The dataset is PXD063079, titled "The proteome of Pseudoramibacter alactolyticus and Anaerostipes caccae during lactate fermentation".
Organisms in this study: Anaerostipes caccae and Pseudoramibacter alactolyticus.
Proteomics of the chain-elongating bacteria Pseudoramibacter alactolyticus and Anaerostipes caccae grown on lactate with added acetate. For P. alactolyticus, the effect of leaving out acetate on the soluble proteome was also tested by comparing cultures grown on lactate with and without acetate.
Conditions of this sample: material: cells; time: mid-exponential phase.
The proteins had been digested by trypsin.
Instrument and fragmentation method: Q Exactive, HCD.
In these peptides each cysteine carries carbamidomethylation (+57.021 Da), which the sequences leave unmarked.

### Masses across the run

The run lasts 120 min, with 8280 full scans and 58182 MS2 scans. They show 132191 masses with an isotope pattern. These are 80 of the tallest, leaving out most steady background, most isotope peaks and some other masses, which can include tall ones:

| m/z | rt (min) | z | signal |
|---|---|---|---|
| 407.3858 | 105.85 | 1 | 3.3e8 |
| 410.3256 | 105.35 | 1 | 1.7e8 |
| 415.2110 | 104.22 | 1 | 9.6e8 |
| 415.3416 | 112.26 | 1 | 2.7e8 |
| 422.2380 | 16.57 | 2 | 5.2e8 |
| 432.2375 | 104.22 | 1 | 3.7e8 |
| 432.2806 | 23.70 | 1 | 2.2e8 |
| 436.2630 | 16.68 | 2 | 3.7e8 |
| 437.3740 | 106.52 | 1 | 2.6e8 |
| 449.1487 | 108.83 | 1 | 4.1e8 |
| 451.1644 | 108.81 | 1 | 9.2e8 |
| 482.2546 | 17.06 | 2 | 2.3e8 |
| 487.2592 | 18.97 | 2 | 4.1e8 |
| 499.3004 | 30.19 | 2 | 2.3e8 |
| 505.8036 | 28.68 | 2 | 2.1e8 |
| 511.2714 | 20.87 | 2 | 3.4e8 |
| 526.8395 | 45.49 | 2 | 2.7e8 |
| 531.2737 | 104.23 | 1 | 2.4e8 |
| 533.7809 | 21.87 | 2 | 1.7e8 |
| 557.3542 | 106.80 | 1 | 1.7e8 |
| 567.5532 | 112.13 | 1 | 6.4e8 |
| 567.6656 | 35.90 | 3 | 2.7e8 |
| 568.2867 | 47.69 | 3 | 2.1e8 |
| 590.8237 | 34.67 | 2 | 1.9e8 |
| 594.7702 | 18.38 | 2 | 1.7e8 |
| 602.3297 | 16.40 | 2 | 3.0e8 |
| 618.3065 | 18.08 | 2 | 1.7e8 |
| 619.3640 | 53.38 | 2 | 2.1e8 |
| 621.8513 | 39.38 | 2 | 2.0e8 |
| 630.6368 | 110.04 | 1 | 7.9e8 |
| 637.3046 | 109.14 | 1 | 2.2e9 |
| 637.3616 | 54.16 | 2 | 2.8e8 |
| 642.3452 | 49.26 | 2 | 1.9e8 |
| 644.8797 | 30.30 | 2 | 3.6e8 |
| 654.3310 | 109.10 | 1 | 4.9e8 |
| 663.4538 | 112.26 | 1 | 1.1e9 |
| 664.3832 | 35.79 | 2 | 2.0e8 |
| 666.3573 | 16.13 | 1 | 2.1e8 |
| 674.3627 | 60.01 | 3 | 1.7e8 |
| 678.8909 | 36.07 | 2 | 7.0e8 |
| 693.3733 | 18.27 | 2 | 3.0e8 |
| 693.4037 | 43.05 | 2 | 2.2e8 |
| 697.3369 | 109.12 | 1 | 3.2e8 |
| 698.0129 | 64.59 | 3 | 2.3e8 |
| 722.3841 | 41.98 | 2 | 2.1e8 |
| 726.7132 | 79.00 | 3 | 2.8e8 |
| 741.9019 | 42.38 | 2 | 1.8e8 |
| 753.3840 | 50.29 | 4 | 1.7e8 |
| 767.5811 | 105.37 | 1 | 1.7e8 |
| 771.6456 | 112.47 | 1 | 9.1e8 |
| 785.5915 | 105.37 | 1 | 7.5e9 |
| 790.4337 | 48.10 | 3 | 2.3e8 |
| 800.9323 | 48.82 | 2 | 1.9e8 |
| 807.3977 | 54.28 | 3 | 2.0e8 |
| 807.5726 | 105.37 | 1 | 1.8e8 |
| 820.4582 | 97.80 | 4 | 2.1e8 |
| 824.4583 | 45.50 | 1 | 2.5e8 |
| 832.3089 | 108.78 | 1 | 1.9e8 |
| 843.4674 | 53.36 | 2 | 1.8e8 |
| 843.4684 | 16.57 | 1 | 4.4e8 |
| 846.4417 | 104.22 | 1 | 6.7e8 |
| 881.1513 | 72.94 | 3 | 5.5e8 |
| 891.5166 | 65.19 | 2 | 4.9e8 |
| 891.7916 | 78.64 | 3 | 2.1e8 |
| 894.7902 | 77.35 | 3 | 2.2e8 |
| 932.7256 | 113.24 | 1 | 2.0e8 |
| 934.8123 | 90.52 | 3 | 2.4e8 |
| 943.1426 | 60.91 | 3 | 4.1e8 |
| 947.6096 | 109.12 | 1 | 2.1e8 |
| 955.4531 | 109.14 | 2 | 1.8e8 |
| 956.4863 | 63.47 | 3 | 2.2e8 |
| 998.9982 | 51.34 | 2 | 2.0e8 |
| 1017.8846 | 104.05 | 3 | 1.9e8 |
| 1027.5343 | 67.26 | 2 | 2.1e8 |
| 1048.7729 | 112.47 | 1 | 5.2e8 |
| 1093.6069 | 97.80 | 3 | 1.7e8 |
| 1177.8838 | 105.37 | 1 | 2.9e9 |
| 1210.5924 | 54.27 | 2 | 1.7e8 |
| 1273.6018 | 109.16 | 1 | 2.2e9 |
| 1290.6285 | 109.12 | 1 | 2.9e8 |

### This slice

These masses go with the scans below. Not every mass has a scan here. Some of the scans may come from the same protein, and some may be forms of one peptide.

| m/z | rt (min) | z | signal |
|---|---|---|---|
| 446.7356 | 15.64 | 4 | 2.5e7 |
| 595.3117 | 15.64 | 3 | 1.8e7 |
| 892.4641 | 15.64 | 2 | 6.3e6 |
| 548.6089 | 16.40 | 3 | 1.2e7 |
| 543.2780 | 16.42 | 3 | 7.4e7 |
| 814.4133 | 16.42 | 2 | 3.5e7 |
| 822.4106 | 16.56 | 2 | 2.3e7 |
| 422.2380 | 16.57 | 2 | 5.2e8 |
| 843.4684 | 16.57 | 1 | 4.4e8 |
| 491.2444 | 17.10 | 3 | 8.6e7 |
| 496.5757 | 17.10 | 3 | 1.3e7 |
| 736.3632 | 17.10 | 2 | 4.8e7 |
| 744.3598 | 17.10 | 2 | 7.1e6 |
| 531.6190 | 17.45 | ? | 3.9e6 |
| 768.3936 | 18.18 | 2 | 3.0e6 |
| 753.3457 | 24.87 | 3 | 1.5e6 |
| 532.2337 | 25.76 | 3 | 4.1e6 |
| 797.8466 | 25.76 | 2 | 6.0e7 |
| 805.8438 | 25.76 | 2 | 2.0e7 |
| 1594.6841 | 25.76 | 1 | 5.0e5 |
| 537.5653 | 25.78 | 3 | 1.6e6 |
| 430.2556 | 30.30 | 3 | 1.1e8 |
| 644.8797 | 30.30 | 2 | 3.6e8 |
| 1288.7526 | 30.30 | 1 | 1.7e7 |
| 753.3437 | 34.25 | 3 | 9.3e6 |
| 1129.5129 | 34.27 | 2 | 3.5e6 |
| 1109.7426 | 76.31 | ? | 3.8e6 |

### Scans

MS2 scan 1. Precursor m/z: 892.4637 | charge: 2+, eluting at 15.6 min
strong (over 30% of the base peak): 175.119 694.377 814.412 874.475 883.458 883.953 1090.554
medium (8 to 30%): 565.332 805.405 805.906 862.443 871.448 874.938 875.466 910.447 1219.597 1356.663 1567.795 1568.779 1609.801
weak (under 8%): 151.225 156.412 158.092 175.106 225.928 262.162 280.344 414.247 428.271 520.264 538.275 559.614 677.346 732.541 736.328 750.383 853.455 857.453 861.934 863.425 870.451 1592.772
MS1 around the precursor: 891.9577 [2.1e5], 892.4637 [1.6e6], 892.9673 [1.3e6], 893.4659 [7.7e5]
Peptide: RKEVVFDTDEHPRR - firm
Source protein: Acetyl-CoA acetyltransferase (HMP0721_1667, E6MHW2)
Labelled peaks: 883.953 p-NH3^2 | 883.458 p-H2O^2 | 814.412 y13^2 | 175.119 y1 | 874.475 b7 | 1090.554 b9 | 694.377 y5 | 910.447 y7 | 1609.801 b13 | 805.906 y13-NH3^2 | 1219.597 b10 | 565.332 y4 | 805.405 b13^2 | 1356.663 b11 | 1592.772 b13-NH3 | 428.271 y3 | 520.264 int EHPR | 414.247 b3 | 677.346 y5-NH3 | 857.453 b7-NH3 | 158.092 y1-NH3

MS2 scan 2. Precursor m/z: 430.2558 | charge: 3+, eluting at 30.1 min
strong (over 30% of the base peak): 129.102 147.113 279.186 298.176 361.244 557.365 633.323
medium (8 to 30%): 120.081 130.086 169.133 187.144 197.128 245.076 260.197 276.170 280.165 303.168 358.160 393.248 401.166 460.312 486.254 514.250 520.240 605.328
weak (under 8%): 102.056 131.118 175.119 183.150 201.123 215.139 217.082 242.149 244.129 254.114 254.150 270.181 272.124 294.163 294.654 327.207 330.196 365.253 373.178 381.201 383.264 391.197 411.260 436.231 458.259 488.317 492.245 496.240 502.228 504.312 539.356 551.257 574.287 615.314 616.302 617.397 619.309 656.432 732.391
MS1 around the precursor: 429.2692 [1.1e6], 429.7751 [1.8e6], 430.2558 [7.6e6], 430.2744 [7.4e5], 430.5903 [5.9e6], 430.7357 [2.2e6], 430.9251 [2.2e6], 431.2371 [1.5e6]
Peptide: FKDEIVPVTIK - firm
Source protein: Acetyl-CoA acetyltransferase (HMP0721_1667, E6MHW2)
Labelled peaks: 557.365 y5 | 298.176 int PVT | 361.244 y3 | 129.102 y1-H2O | 279.186 y5^2 | 633.323 b5 | 147.113 y1 | 197.128 int VP | 169.133 int VP-CO | 280.165 int PVT-H2O | 520.240 b4 | 245.076 int DE | 260.197 y2 | 460.312 y4 | 358.160 int DEI | 605.328 a5 | 120.081 Imm-F | 187.144 int TI-CO | 276.170 b2 | 130.086 y1-NH3 | 486.254 int KDEI | 391.197 b3 | 411.260 int PVTI | 215.139 int TI | 615.314 b5-H2O | 270.181 y5-H2O^2 | 539.356 y5-H2O | 656.432 y6 | 201.123 int VT | 502.228 b4-H2O | 244.129 int KD | 616.302 b5-NH3 | 732.391 b6 | 217.082 int DE-CO | 492.245 a4 | 102.056 Imm-E

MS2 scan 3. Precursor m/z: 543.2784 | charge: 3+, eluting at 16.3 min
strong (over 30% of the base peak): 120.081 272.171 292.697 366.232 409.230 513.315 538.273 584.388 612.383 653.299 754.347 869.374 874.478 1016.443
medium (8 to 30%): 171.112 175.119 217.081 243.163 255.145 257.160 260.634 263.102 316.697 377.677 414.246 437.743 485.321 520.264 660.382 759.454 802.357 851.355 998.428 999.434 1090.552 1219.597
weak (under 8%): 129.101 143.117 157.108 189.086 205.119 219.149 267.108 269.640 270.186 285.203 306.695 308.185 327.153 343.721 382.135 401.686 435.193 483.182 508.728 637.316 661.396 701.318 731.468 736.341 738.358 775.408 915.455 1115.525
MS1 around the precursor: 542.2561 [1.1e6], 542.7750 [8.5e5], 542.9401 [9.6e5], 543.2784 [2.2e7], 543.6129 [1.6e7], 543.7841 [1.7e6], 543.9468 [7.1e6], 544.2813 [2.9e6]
Relative to scan 1, this peptide measures about 156.10 Da lighter. Recurring here: scan 1's b3, b7, b9, b10 and y1. Shifted by that mass: that scan's y3 to 272.171 (y2 here), y4 to 409.230 (y3 here), y5 to 538.273 (y4 here), y7 to 754.347 (y6 here).
Peptide: RKEVVFDTDEHPR - firm
Source protein: Acetyl-CoA acetyltransferase (HMP0721_1667, E6MHW2)
Labelled peaks: 869.374 y7 | 272.171 y2 | 754.347 y6 | 120.081 Imm-F | 538.273 y4 | 612.383 b5 | 1016.443 y8 | 653.299 y5 | 513.315 b4 | 409.230 y3 | 584.388 a5 | 874.478 b7 | 414.246 b3 | 175.119 y1 | 485.321 a4 | 1090.552 b9 | 377.677 y6^2 | 260.634 y4-H2O^2 | 759.454 b6 | 851.355 y7-H2O | 257.160 b4^2 | 263.102 int FD | 1219.597 b10 | 520.264 y4-H2O | 437.743 b7^2 | 999.434 y8-H2O 13C | 998.428 y8-H2O | 255.145 y2-NH3 | 217.081 int DT | 269.640 y4^2 | 327.153 y5^2 | 306.695 b5^2 | 435.193 y7^2 | 508.728 y8^2 | 205.119 y3^2 | 736.341 y6-H2O | 267.108 int EH | 189.086 int DT-CO | 382.135 int DEH | 157.108 y1-H2O | 483.182 int TDEH | 285.203 b2

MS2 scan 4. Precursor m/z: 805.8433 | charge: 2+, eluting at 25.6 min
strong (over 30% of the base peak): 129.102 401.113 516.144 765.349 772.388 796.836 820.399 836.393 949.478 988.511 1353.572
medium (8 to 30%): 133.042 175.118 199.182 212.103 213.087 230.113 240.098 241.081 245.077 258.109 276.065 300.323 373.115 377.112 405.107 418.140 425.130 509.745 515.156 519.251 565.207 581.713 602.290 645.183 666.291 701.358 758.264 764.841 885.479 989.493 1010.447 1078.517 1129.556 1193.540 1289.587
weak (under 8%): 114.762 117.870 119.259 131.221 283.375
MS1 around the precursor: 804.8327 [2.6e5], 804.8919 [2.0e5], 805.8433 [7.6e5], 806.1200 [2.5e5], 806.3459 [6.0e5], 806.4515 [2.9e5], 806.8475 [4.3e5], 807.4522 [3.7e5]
Peptide: QECDEIAVM(ox)SQER - firm
Source protein: Acetyl-CoA acetyltransferase (HMP0721_1667, E6MHW2)
Labelled peaks: 836.393 y7 | 772.388 y7-CH4SO | 949.478 y8 | 765.349 y6 | 796.836 p-H2O^2 | 401.113 b3-NH3 | 1353.572 y11 | 516.144 b4-NH3 | 666.291 y5 | 405.107 int ECD | 515.156 b4-H2O | 519.251 y4 | 258.109 b2 | 175.118 y1 | 230.113 a2 | 133.042 Imm-C(cam) | 1193.540 y10 | 240.098 b2-H2O | 645.183 b5-NH3 | 276.065 int CD | 1078.517 y9 | 418.140 b3 | 241.081 b2-NH3 | 701.358 y6-CH4SO | 885.479 y8-CH4SO | 245.077 int DE | 602.290 y5-CH4SO | 758.264 b6-NH3

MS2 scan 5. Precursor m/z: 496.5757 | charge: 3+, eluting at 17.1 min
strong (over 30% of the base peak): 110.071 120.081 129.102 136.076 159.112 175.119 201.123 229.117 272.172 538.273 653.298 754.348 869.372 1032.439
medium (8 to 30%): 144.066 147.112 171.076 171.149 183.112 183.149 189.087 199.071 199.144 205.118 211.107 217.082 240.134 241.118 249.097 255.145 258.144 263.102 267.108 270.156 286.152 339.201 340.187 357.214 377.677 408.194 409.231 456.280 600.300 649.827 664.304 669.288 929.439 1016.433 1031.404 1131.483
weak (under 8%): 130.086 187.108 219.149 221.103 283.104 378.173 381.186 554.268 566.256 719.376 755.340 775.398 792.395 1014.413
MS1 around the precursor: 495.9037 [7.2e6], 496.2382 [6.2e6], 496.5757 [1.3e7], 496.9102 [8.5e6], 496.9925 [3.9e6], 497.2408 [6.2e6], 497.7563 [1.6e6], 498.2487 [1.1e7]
Peptide: no confident match

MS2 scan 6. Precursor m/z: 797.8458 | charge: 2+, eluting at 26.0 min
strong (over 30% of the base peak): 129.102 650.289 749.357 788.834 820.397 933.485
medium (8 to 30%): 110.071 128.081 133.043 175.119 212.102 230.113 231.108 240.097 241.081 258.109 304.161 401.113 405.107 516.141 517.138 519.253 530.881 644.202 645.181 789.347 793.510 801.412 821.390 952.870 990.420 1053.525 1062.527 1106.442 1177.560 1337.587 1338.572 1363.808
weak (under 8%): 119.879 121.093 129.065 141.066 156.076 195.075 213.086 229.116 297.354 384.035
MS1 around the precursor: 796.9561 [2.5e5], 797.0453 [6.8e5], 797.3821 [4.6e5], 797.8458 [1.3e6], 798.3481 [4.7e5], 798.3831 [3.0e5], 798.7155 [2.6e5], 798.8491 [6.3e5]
Relative to scan 4, this peptide measures about 15.99 Da lighter. Shared peaks include that scan's b2, y1 and y4. Moved by the same mass: that scan's y5 to 650.289, y6 to 749.357, y7 to 820.397, y8 to 933.485, y9 to 1062.527.
Peptide: QECDEIAVMSQER - firm
Source protein: Acetyl-CoA acetyltransferase (HMP0721_1667, E6MHW2)
Labelled peaks: 820.397 y7 | 650.289 y5 | 788.834 p-H2O^2 | 749.357 y6 | 933.485 y8 | 1337.587 y11 | 1062.527 y9 | 405.107 int ECD | 516.141 b4-NH3 | 519.253 y4 | 789.347 p-NH3^2 | 1177.560 y10 | 401.113 b3-NH3 | 645.181 b5-NH3 | 644.202 b5-H2O | 175.119 y1 | 240.097 b2-H2O | 230.113 a2 | 258.109 b2 | 241.081 b2-NH3 | 133.043 Imm-C(cam) | 304.161 y2

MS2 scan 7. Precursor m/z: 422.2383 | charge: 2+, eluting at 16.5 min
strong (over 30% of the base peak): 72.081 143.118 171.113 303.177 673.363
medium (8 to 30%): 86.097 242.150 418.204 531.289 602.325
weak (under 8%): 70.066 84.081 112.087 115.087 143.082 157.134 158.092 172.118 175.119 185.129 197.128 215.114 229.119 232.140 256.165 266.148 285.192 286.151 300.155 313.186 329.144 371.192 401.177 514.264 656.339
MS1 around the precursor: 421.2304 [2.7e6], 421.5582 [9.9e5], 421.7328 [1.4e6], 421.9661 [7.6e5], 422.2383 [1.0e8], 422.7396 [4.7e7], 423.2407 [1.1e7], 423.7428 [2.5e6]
Peptide: AVAAIDAGR - firm
Source protein: Acetyl-CoA acetyltransferase (HMP0721_1667, E6MHW2)
Labelled peaks: 143.118 a2 | 171.113 b2 | 673.363 y7 | 72.081 Imm-V | 303.177 y3 | 418.204 y4 | 602.325 y6 | 531.289 y5 | 242.150 b3 | 86.097 Imm-L/I | 143.082 int AA | 115.087 int AA-CO | 175.119 y1 | 313.186 b4 | 157.134 int AI-CO | 232.140 y2 | 158.092 y1-NH3 | 215.114 y2-NH3 | 401.177 y4-NH3 | 286.151 y3-NH3 | 256.165 int AAI | 285.192 a4 | 112.087 Imm-R-NH3 | 371.192 int AAID | 266.148 y5^2 | 229.119 int ID | 514.264 y5-NH3 | 185.129 int AI | 300.155 int AID | 656.339 y7-NH3

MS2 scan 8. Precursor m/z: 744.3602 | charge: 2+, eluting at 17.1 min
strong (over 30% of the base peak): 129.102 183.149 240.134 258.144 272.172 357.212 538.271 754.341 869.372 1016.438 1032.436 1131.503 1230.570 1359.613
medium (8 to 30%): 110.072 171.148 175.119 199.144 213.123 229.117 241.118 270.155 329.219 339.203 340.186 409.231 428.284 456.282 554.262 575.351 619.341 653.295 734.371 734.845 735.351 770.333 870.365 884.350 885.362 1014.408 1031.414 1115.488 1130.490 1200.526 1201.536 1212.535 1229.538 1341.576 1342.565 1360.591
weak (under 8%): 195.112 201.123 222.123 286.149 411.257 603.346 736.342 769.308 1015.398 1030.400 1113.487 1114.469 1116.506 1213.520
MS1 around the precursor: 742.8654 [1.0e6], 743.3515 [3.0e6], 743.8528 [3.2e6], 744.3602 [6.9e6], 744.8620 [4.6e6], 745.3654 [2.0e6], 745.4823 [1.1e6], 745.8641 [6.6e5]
Peptide: not identified

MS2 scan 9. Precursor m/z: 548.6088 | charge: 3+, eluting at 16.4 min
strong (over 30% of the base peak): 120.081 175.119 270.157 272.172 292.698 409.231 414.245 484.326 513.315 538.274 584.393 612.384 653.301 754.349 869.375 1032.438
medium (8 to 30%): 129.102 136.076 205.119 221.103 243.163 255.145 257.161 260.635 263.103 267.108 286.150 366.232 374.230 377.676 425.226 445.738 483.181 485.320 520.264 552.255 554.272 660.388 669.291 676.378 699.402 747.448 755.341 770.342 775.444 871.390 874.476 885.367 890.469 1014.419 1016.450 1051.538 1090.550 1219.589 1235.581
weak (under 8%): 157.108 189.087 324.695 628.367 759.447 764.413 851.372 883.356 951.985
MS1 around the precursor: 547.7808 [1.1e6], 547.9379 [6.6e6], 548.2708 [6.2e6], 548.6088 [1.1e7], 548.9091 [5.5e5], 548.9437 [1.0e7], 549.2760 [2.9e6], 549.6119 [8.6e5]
Peptide: none found

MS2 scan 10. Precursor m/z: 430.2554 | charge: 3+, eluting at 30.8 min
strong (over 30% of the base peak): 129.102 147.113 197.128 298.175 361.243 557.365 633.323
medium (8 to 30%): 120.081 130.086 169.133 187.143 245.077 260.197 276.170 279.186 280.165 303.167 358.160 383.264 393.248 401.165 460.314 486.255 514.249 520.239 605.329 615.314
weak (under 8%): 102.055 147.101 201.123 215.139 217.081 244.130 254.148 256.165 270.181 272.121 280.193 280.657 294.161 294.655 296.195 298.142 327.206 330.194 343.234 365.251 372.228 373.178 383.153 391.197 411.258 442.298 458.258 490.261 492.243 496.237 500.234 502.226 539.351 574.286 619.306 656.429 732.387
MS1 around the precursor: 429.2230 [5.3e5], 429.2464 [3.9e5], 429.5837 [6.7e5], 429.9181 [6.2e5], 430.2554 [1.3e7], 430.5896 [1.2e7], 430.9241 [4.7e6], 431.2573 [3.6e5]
The same precursor as scan 2. The peaks in common include scan 2's b6, y1, y2, y3, y4, y5, y5^2 and y6.
Peptide: FKDEIVPVTIK - firm
Source protein: Acetyl-CoA acetyltransferase (HMP0721_1667, E6MHW2)
Labelled peaks: 557.365 y5 | 298.175 int PVT | 361.243 y3 | 633.323 b5 | 129.102 y1-H2O | 147.113 y1 | 197.128 int VP | 169.133 int VP-CO | 279.186 y5^2 | 280.165 int PVT-H2O | 520.239 b4 | 605.329 a5 | 358.160 int DEI | 245.077 int DE | 260.197 y2 | 460.314 y4 | 120.081 Imm-F | 187.143 int TI-CO | 276.170 b2 | 486.255 int KDEI | 615.314 b5-H2O | 130.086 y1-NH3 | 391.197 b3 | 411.258 int PVTI | 215.139 int TI | 539.351 y5-H2O | 270.181 y5-H2O^2 | 502.226 b4-H2O | 656.429 y6 | 201.123 int VT | 217.081 int DE-CO | 244.130 int KD | 102.055 Imm-E | 492.243 a4 | 343.234 y3-H2O | 296.195 int VPV | 442.298 y4-H2O | 732.387 b6

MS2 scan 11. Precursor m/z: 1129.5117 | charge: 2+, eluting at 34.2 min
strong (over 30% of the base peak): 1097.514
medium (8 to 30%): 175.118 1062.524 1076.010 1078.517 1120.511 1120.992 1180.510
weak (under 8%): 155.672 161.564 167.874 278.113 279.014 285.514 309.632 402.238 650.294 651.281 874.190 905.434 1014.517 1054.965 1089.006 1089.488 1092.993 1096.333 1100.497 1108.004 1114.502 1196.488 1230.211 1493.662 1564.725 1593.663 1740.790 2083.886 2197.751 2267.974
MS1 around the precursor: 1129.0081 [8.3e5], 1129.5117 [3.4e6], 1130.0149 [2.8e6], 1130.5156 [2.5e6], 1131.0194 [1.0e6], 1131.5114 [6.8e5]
Compared with scan 4, this peptide measures about 647.34 Da heavier. Shared peaks include scan 4's y1 and y9. Moved by the same mass: that scan's b2 to 905.434 (b7 here).
Peptide: YNLTRQECDEIAVM(ox)SQER - good
Source protein: Acetyl-CoA acetyltransferase (HMP0721_1667, E6MHW2)
Labelled peaks: 1097.514 p-CH4SO^2 | 1120.511 p-H2O^2 | 1180.510 b9 | 1120.992 p-NH3^2 | 175.118 y1 | 1078.517 y9 | 2083.886 b17 | 1014.517 y9-CH4SO | 905.434 b7 | 1493.662 b12 | 278.113 b2

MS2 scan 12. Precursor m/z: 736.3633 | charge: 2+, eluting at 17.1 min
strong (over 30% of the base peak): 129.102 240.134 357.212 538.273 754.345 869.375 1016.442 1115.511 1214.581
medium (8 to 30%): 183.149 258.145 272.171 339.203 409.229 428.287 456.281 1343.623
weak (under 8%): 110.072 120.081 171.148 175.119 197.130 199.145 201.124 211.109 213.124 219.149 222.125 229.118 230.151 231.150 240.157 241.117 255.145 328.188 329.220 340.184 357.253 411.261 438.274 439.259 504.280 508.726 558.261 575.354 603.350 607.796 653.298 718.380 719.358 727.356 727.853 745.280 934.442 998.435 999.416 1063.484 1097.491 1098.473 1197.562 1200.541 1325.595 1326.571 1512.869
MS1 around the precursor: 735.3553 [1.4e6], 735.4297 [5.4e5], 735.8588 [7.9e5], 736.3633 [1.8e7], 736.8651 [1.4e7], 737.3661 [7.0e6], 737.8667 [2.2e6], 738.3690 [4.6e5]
Relative to scan 3, the neutral mass is about 156.10 Da lighter. The peaks in common include that scan's y2, y3, y4, y5, y6, y7, y8 and y8^2. Moved by the same mass: that scan's b3 to 258.145 (b2 here), b4 to 357.212 (b3 here), b5 to 456.281 (b4 here), b6 to 603.350 (b5 here), b7 to 718.380 (b6 here).
Peptide: KEVVFDTDEHPR - firm
Source protein: Acetyl-CoA acetyltransferase (HMP0721_1667, E6MHW2)
Labelled peaks: 1016.442 y8 | 1115.511 y9 | 1214.581 y10 | 869.375 y7 | 754.345 y6 | 538.273 y4 | 357.212 b3 | 240.134 b2-H2O | 1343.623 y11 | 272.171 y2 | 456.281 b4 | 409.229 y3 | 258.145 b2 | 428.287 a4 | 339.203 b3-H2O | 340.184 b3-NH3 | 229.118 int EV | 603.350 b5 | 653.298 y5 | 1200.541 b10 | 241.117 b2-NH3 | 175.119 y1 | 718.380 b6 | 201.124 int EV-CO | 171.148 int VV-CO | 607.796 y10^2 | 329.220 a3 | 934.442 b8 | 1063.484 b9 | 727.853 p-NH3^2 | 110.072 Imm-H | 1325.595 y11-H2O | 199.145 int VV | 999.416 y8-NH3 | 727.356 p-H2O^2 | 255.145 y2-NH3 | 328.188 int EVV | 230.151 a2 | 575.354 a5 | 438.274 b4-H2O | 558.261 y9^2 | 439.259 b4-NH3 | 1097.491 y9-H2O | 211.109 int EV-H2O | 120.081 Imm-F | 998.435 y8-H2O | 1197.562 y10-NH3 | 1098.473 y9-NH3 | 508.726 y8^2

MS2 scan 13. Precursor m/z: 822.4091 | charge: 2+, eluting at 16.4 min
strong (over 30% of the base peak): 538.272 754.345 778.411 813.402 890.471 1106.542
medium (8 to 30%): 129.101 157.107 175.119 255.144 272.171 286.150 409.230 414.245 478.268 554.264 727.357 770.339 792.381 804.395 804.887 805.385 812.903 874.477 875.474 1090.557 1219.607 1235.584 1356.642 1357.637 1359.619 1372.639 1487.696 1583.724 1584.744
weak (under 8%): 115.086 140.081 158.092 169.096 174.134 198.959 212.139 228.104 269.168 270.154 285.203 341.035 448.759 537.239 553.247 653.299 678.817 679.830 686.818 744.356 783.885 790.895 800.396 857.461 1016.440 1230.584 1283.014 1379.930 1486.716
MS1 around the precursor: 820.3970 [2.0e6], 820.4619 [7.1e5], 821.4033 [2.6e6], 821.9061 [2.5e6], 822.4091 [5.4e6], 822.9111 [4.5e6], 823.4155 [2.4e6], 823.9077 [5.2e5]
Peptide: no reliable match

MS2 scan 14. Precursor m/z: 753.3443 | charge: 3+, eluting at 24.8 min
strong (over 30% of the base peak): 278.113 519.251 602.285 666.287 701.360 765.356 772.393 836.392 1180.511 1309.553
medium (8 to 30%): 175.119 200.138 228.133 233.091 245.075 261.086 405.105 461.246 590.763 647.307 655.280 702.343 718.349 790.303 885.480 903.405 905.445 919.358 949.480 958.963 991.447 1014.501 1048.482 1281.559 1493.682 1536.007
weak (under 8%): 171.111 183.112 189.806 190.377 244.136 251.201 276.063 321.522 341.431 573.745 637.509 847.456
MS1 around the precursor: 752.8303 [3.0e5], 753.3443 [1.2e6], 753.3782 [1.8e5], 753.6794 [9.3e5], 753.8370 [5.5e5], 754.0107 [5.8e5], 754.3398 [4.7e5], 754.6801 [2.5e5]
The same neutral mass as scan 11, in a different charge state, but 9 min earlier. Recurring here: scan 11's b2, b7, b9, b12 and y1.
Peptide: YNLTRQECDEIAVM(ox)SQER - firm
Source protein: Acetyl-CoA acetyltransferase (HMP0721_1667, E6MHW2)
Labelled peaks: 836.392 y7 | 1309.553 b10 | 772.393 y7-CH4SO | 666.287 y5 | 519.251 y4 | 278.113 b2 | 701.360 y6-CH4SO | 602.285 y5-CH4SO | 765.356 y6 | 1180.511 b9 | 655.280 b10^2 | 200.138 int NL-CO | 885.480 y8-CH4SO | 175.119 y1 | 905.445 b7 | 949.480 y8 | 1281.559 a10 | 590.763 b9^2 | 1493.682 b12 | 405.105 int ECD | 261.086 b2-NH3 | 228.133 int NL | 245.075 int DE | 276.063 int CD | 171.111 int AV

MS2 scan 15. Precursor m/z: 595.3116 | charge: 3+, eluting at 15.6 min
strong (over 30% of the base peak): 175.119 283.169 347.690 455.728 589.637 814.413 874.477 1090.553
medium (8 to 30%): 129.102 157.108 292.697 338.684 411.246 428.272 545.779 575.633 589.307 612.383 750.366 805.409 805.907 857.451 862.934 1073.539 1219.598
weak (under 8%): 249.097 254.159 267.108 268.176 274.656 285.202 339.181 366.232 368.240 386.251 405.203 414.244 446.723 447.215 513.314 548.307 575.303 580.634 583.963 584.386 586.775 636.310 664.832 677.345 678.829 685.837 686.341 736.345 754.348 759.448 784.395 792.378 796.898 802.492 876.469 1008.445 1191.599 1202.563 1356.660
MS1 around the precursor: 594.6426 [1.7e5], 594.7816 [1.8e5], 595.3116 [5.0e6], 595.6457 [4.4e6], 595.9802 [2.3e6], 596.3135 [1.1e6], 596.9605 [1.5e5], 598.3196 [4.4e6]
Same neutral mass as scan 1, at another charge and at about the same time. Recurring here: that scan's b7, b9, b10, b11, b13^2, y1, y3 and y13^2.
Peptide: RKEVVFDTDEHPRR - firm
Source protein: Acetyl-CoA acetyltransferase (HMP0721_1667, E6MHW2)
Labelled peaks: 455.728 y7^2 | 347.690 y5^2 | 874.477 b7 | 589.637 p-NH3^3 | 1090.553 b9 | 283.169 y4^2 | 175.119 y1 | 814.413 y13^2 | 428.272 y3 | 411.246 y3-NH3 | 805.907 y13-NH3^2 | 1219.598 b10 | 805.409 b13^2 | 338.684 y5-H2O^2 | 589.307 p-H2O^3 | 857.451 b7-NH3 | 157.108 y1-H2O | 750.366 y12^2 | 612.383 b5 | 545.779 b9^2 | 548.307 y4-NH3 | 686.341 y11^2 13C | 685.837 y11^2 | 274.656 y4-NH3^2 | 267.108 int EH | 447.215 y7-NH3^2 | 513.314 b4 | 796.898 b13-NH3^2 | 636.310 y10^2 | 339.181 y5-NH3^2 | 1356.660 b11 | 414.244 b3 | 792.378 y6-NH3 | 1191.599 a10 | 677.345 y5-NH3 | 254.159 int PR | 405.203 y6^2 | 1008.445 y8-NH3 | 678.829 b11^2 | 249.097 int EH-H2O | 285.202 b2 | 586.775 y9^2 | 1202.563 b10-NH3 | 446.723 y7-H2O^2 | 584.386 a5 | 759.448 b6 | 386.251 a3 | 268.176 b2-NH3

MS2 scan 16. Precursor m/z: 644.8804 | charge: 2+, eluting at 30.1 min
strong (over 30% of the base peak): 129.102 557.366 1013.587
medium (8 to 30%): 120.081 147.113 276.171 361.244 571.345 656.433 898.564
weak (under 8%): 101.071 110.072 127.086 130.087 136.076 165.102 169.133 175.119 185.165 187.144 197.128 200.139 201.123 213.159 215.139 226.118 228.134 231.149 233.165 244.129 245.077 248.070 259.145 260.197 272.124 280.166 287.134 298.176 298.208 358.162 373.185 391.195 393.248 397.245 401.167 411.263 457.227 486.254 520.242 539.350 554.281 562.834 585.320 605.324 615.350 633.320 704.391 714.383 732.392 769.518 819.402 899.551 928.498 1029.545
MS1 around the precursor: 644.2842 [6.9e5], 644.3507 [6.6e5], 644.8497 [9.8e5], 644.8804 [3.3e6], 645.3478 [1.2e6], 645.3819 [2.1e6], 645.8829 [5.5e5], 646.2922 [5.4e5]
The same neutral mass as scan 2, at another charge and at about the same time. Recurring here: that scan's b4, b5, b6, y1, y2, y3, y5 and y6.
Peptide: FKDEIVPVTIK - firm
Source protein: Acetyl-CoA acetyltransferase (HMP0721_1667, E6MHW2)
Labelled peaks: 129.102 y1-H2O | 557.366 y5 | 1013.587 y9 | 276.171 b2 | 120.081 Imm-F | 656.433 y6 | 147.113 y1 | 361.244 y3 | 898.564 y8 | 571.345 y10^2 | 298.176 int PVT | 358.162 int DEI | 769.518 y7 | 391.195 b3 | 732.392 b6 | 130.087 y1-NH3 | 260.197 y2 | 245.077 int DE | 280.166 int PVT-H2O | 457.227 int DEIV | 411.263 int PVTI | 197.128 int VP | 215.139 int TI | 520.242 b4 | 259.145 b2-NH3 | 244.129 int KD | 187.144 int TI-CO | 185.165 int IV-CO | 633.320 b5 | 169.133 int VP-CO | 213.159 int IV | 539.350 y5-H2O | 201.123 int VT | 373.185 b3-H2O | 486.254 int KDEI | 714.383 b6-H2O | 562.834 y10-NH3^2 | 397.245 int VPVT

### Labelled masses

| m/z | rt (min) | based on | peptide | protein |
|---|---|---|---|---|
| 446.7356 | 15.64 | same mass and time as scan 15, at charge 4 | RKEVVFDTDEHPRR | Acetyl-CoA acetyltransferase (E6MHW2) |
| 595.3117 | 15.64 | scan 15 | RKEVVFDTDEHPRR | Acetyl-CoA acetyltransferase (E6MHW2) |
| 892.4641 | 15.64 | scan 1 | RKEVVFDTDEHPRR | Acetyl-CoA acetyltransferase (E6MHW2) |
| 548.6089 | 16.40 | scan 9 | unassigned | - |
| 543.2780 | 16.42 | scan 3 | RKEVVFDTDEHPR | Acetyl-CoA acetyltransferase (E6MHW2) |
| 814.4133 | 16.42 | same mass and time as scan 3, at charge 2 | RKEVVFDTDEHPR | Acetyl-CoA acetyltransferase (E6MHW2) |
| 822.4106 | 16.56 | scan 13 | unassigned | - |
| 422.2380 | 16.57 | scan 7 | AVAAIDAGR | Acetyl-CoA acetyltransferase (E6MHW2) |
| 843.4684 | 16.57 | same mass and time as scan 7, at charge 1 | AVAAIDAGR | Acetyl-CoA acetyltransferase (E6MHW2) |
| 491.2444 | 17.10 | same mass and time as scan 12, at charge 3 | KEVVFDTDEHPR | Acetyl-CoA acetyltransferase (E6MHW2) |
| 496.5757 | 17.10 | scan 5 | unassigned | - |
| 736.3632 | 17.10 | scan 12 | KEVVFDTDEHPR | Acetyl-CoA acetyltransferase (E6MHW2) |
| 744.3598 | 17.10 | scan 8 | unassigned | - |
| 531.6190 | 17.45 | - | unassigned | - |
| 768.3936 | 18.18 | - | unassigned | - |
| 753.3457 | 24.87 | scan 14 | YNLTRQECDEIAVM(ox)SQER | Acetyl-CoA acetyltransferase (E6MHW2) |
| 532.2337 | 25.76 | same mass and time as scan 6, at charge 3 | QECDEIAVMSQER | Acetyl-CoA acetyltransferase (E6MHW2) |
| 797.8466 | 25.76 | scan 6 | QECDEIAVMSQER | Acetyl-CoA acetyltransferase (E6MHW2) |
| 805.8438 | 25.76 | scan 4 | QECDEIAVM(ox)SQER | Acetyl-CoA acetyltransferase (E6MHW2) |
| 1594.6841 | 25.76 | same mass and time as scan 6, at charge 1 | QECDEIAVMSQER | Acetyl-CoA acetyltransferase (E6MHW2) |
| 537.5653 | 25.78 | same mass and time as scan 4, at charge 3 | QECDEIAVM(ox)SQER | Acetyl-CoA acetyltransferase (E6MHW2) |
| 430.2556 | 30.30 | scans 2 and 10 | FKDEIVPVTIK | Acetyl-CoA acetyltransferase (E6MHW2) |
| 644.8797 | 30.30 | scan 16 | FKDEIVPVTIK | Acetyl-CoA acetyltransferase (E6MHW2) |
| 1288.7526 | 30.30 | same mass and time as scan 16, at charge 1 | FKDEIVPVTIK | Acetyl-CoA acetyltransferase (E6MHW2) |
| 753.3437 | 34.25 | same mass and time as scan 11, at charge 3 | YNLTRQECDEIAVM(ox)SQER | Acetyl-CoA acetyltransferase (E6MHW2) |
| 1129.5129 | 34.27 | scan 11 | YNLTRQECDEIAVM(ox)SQER | Acetyl-CoA acetyltransferase (E6MHW2) |
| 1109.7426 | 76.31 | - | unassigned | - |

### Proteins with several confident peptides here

- Scans 1, 2, 3, 4, 6, 7, 10, 11, 12, 14, 15 and 16: 7 peptides of Acetyl-CoA acetyltransferase (HMP0721_1667, E6MHW2). These scans cover residues 174-211 and 214-227 of its 399 residues.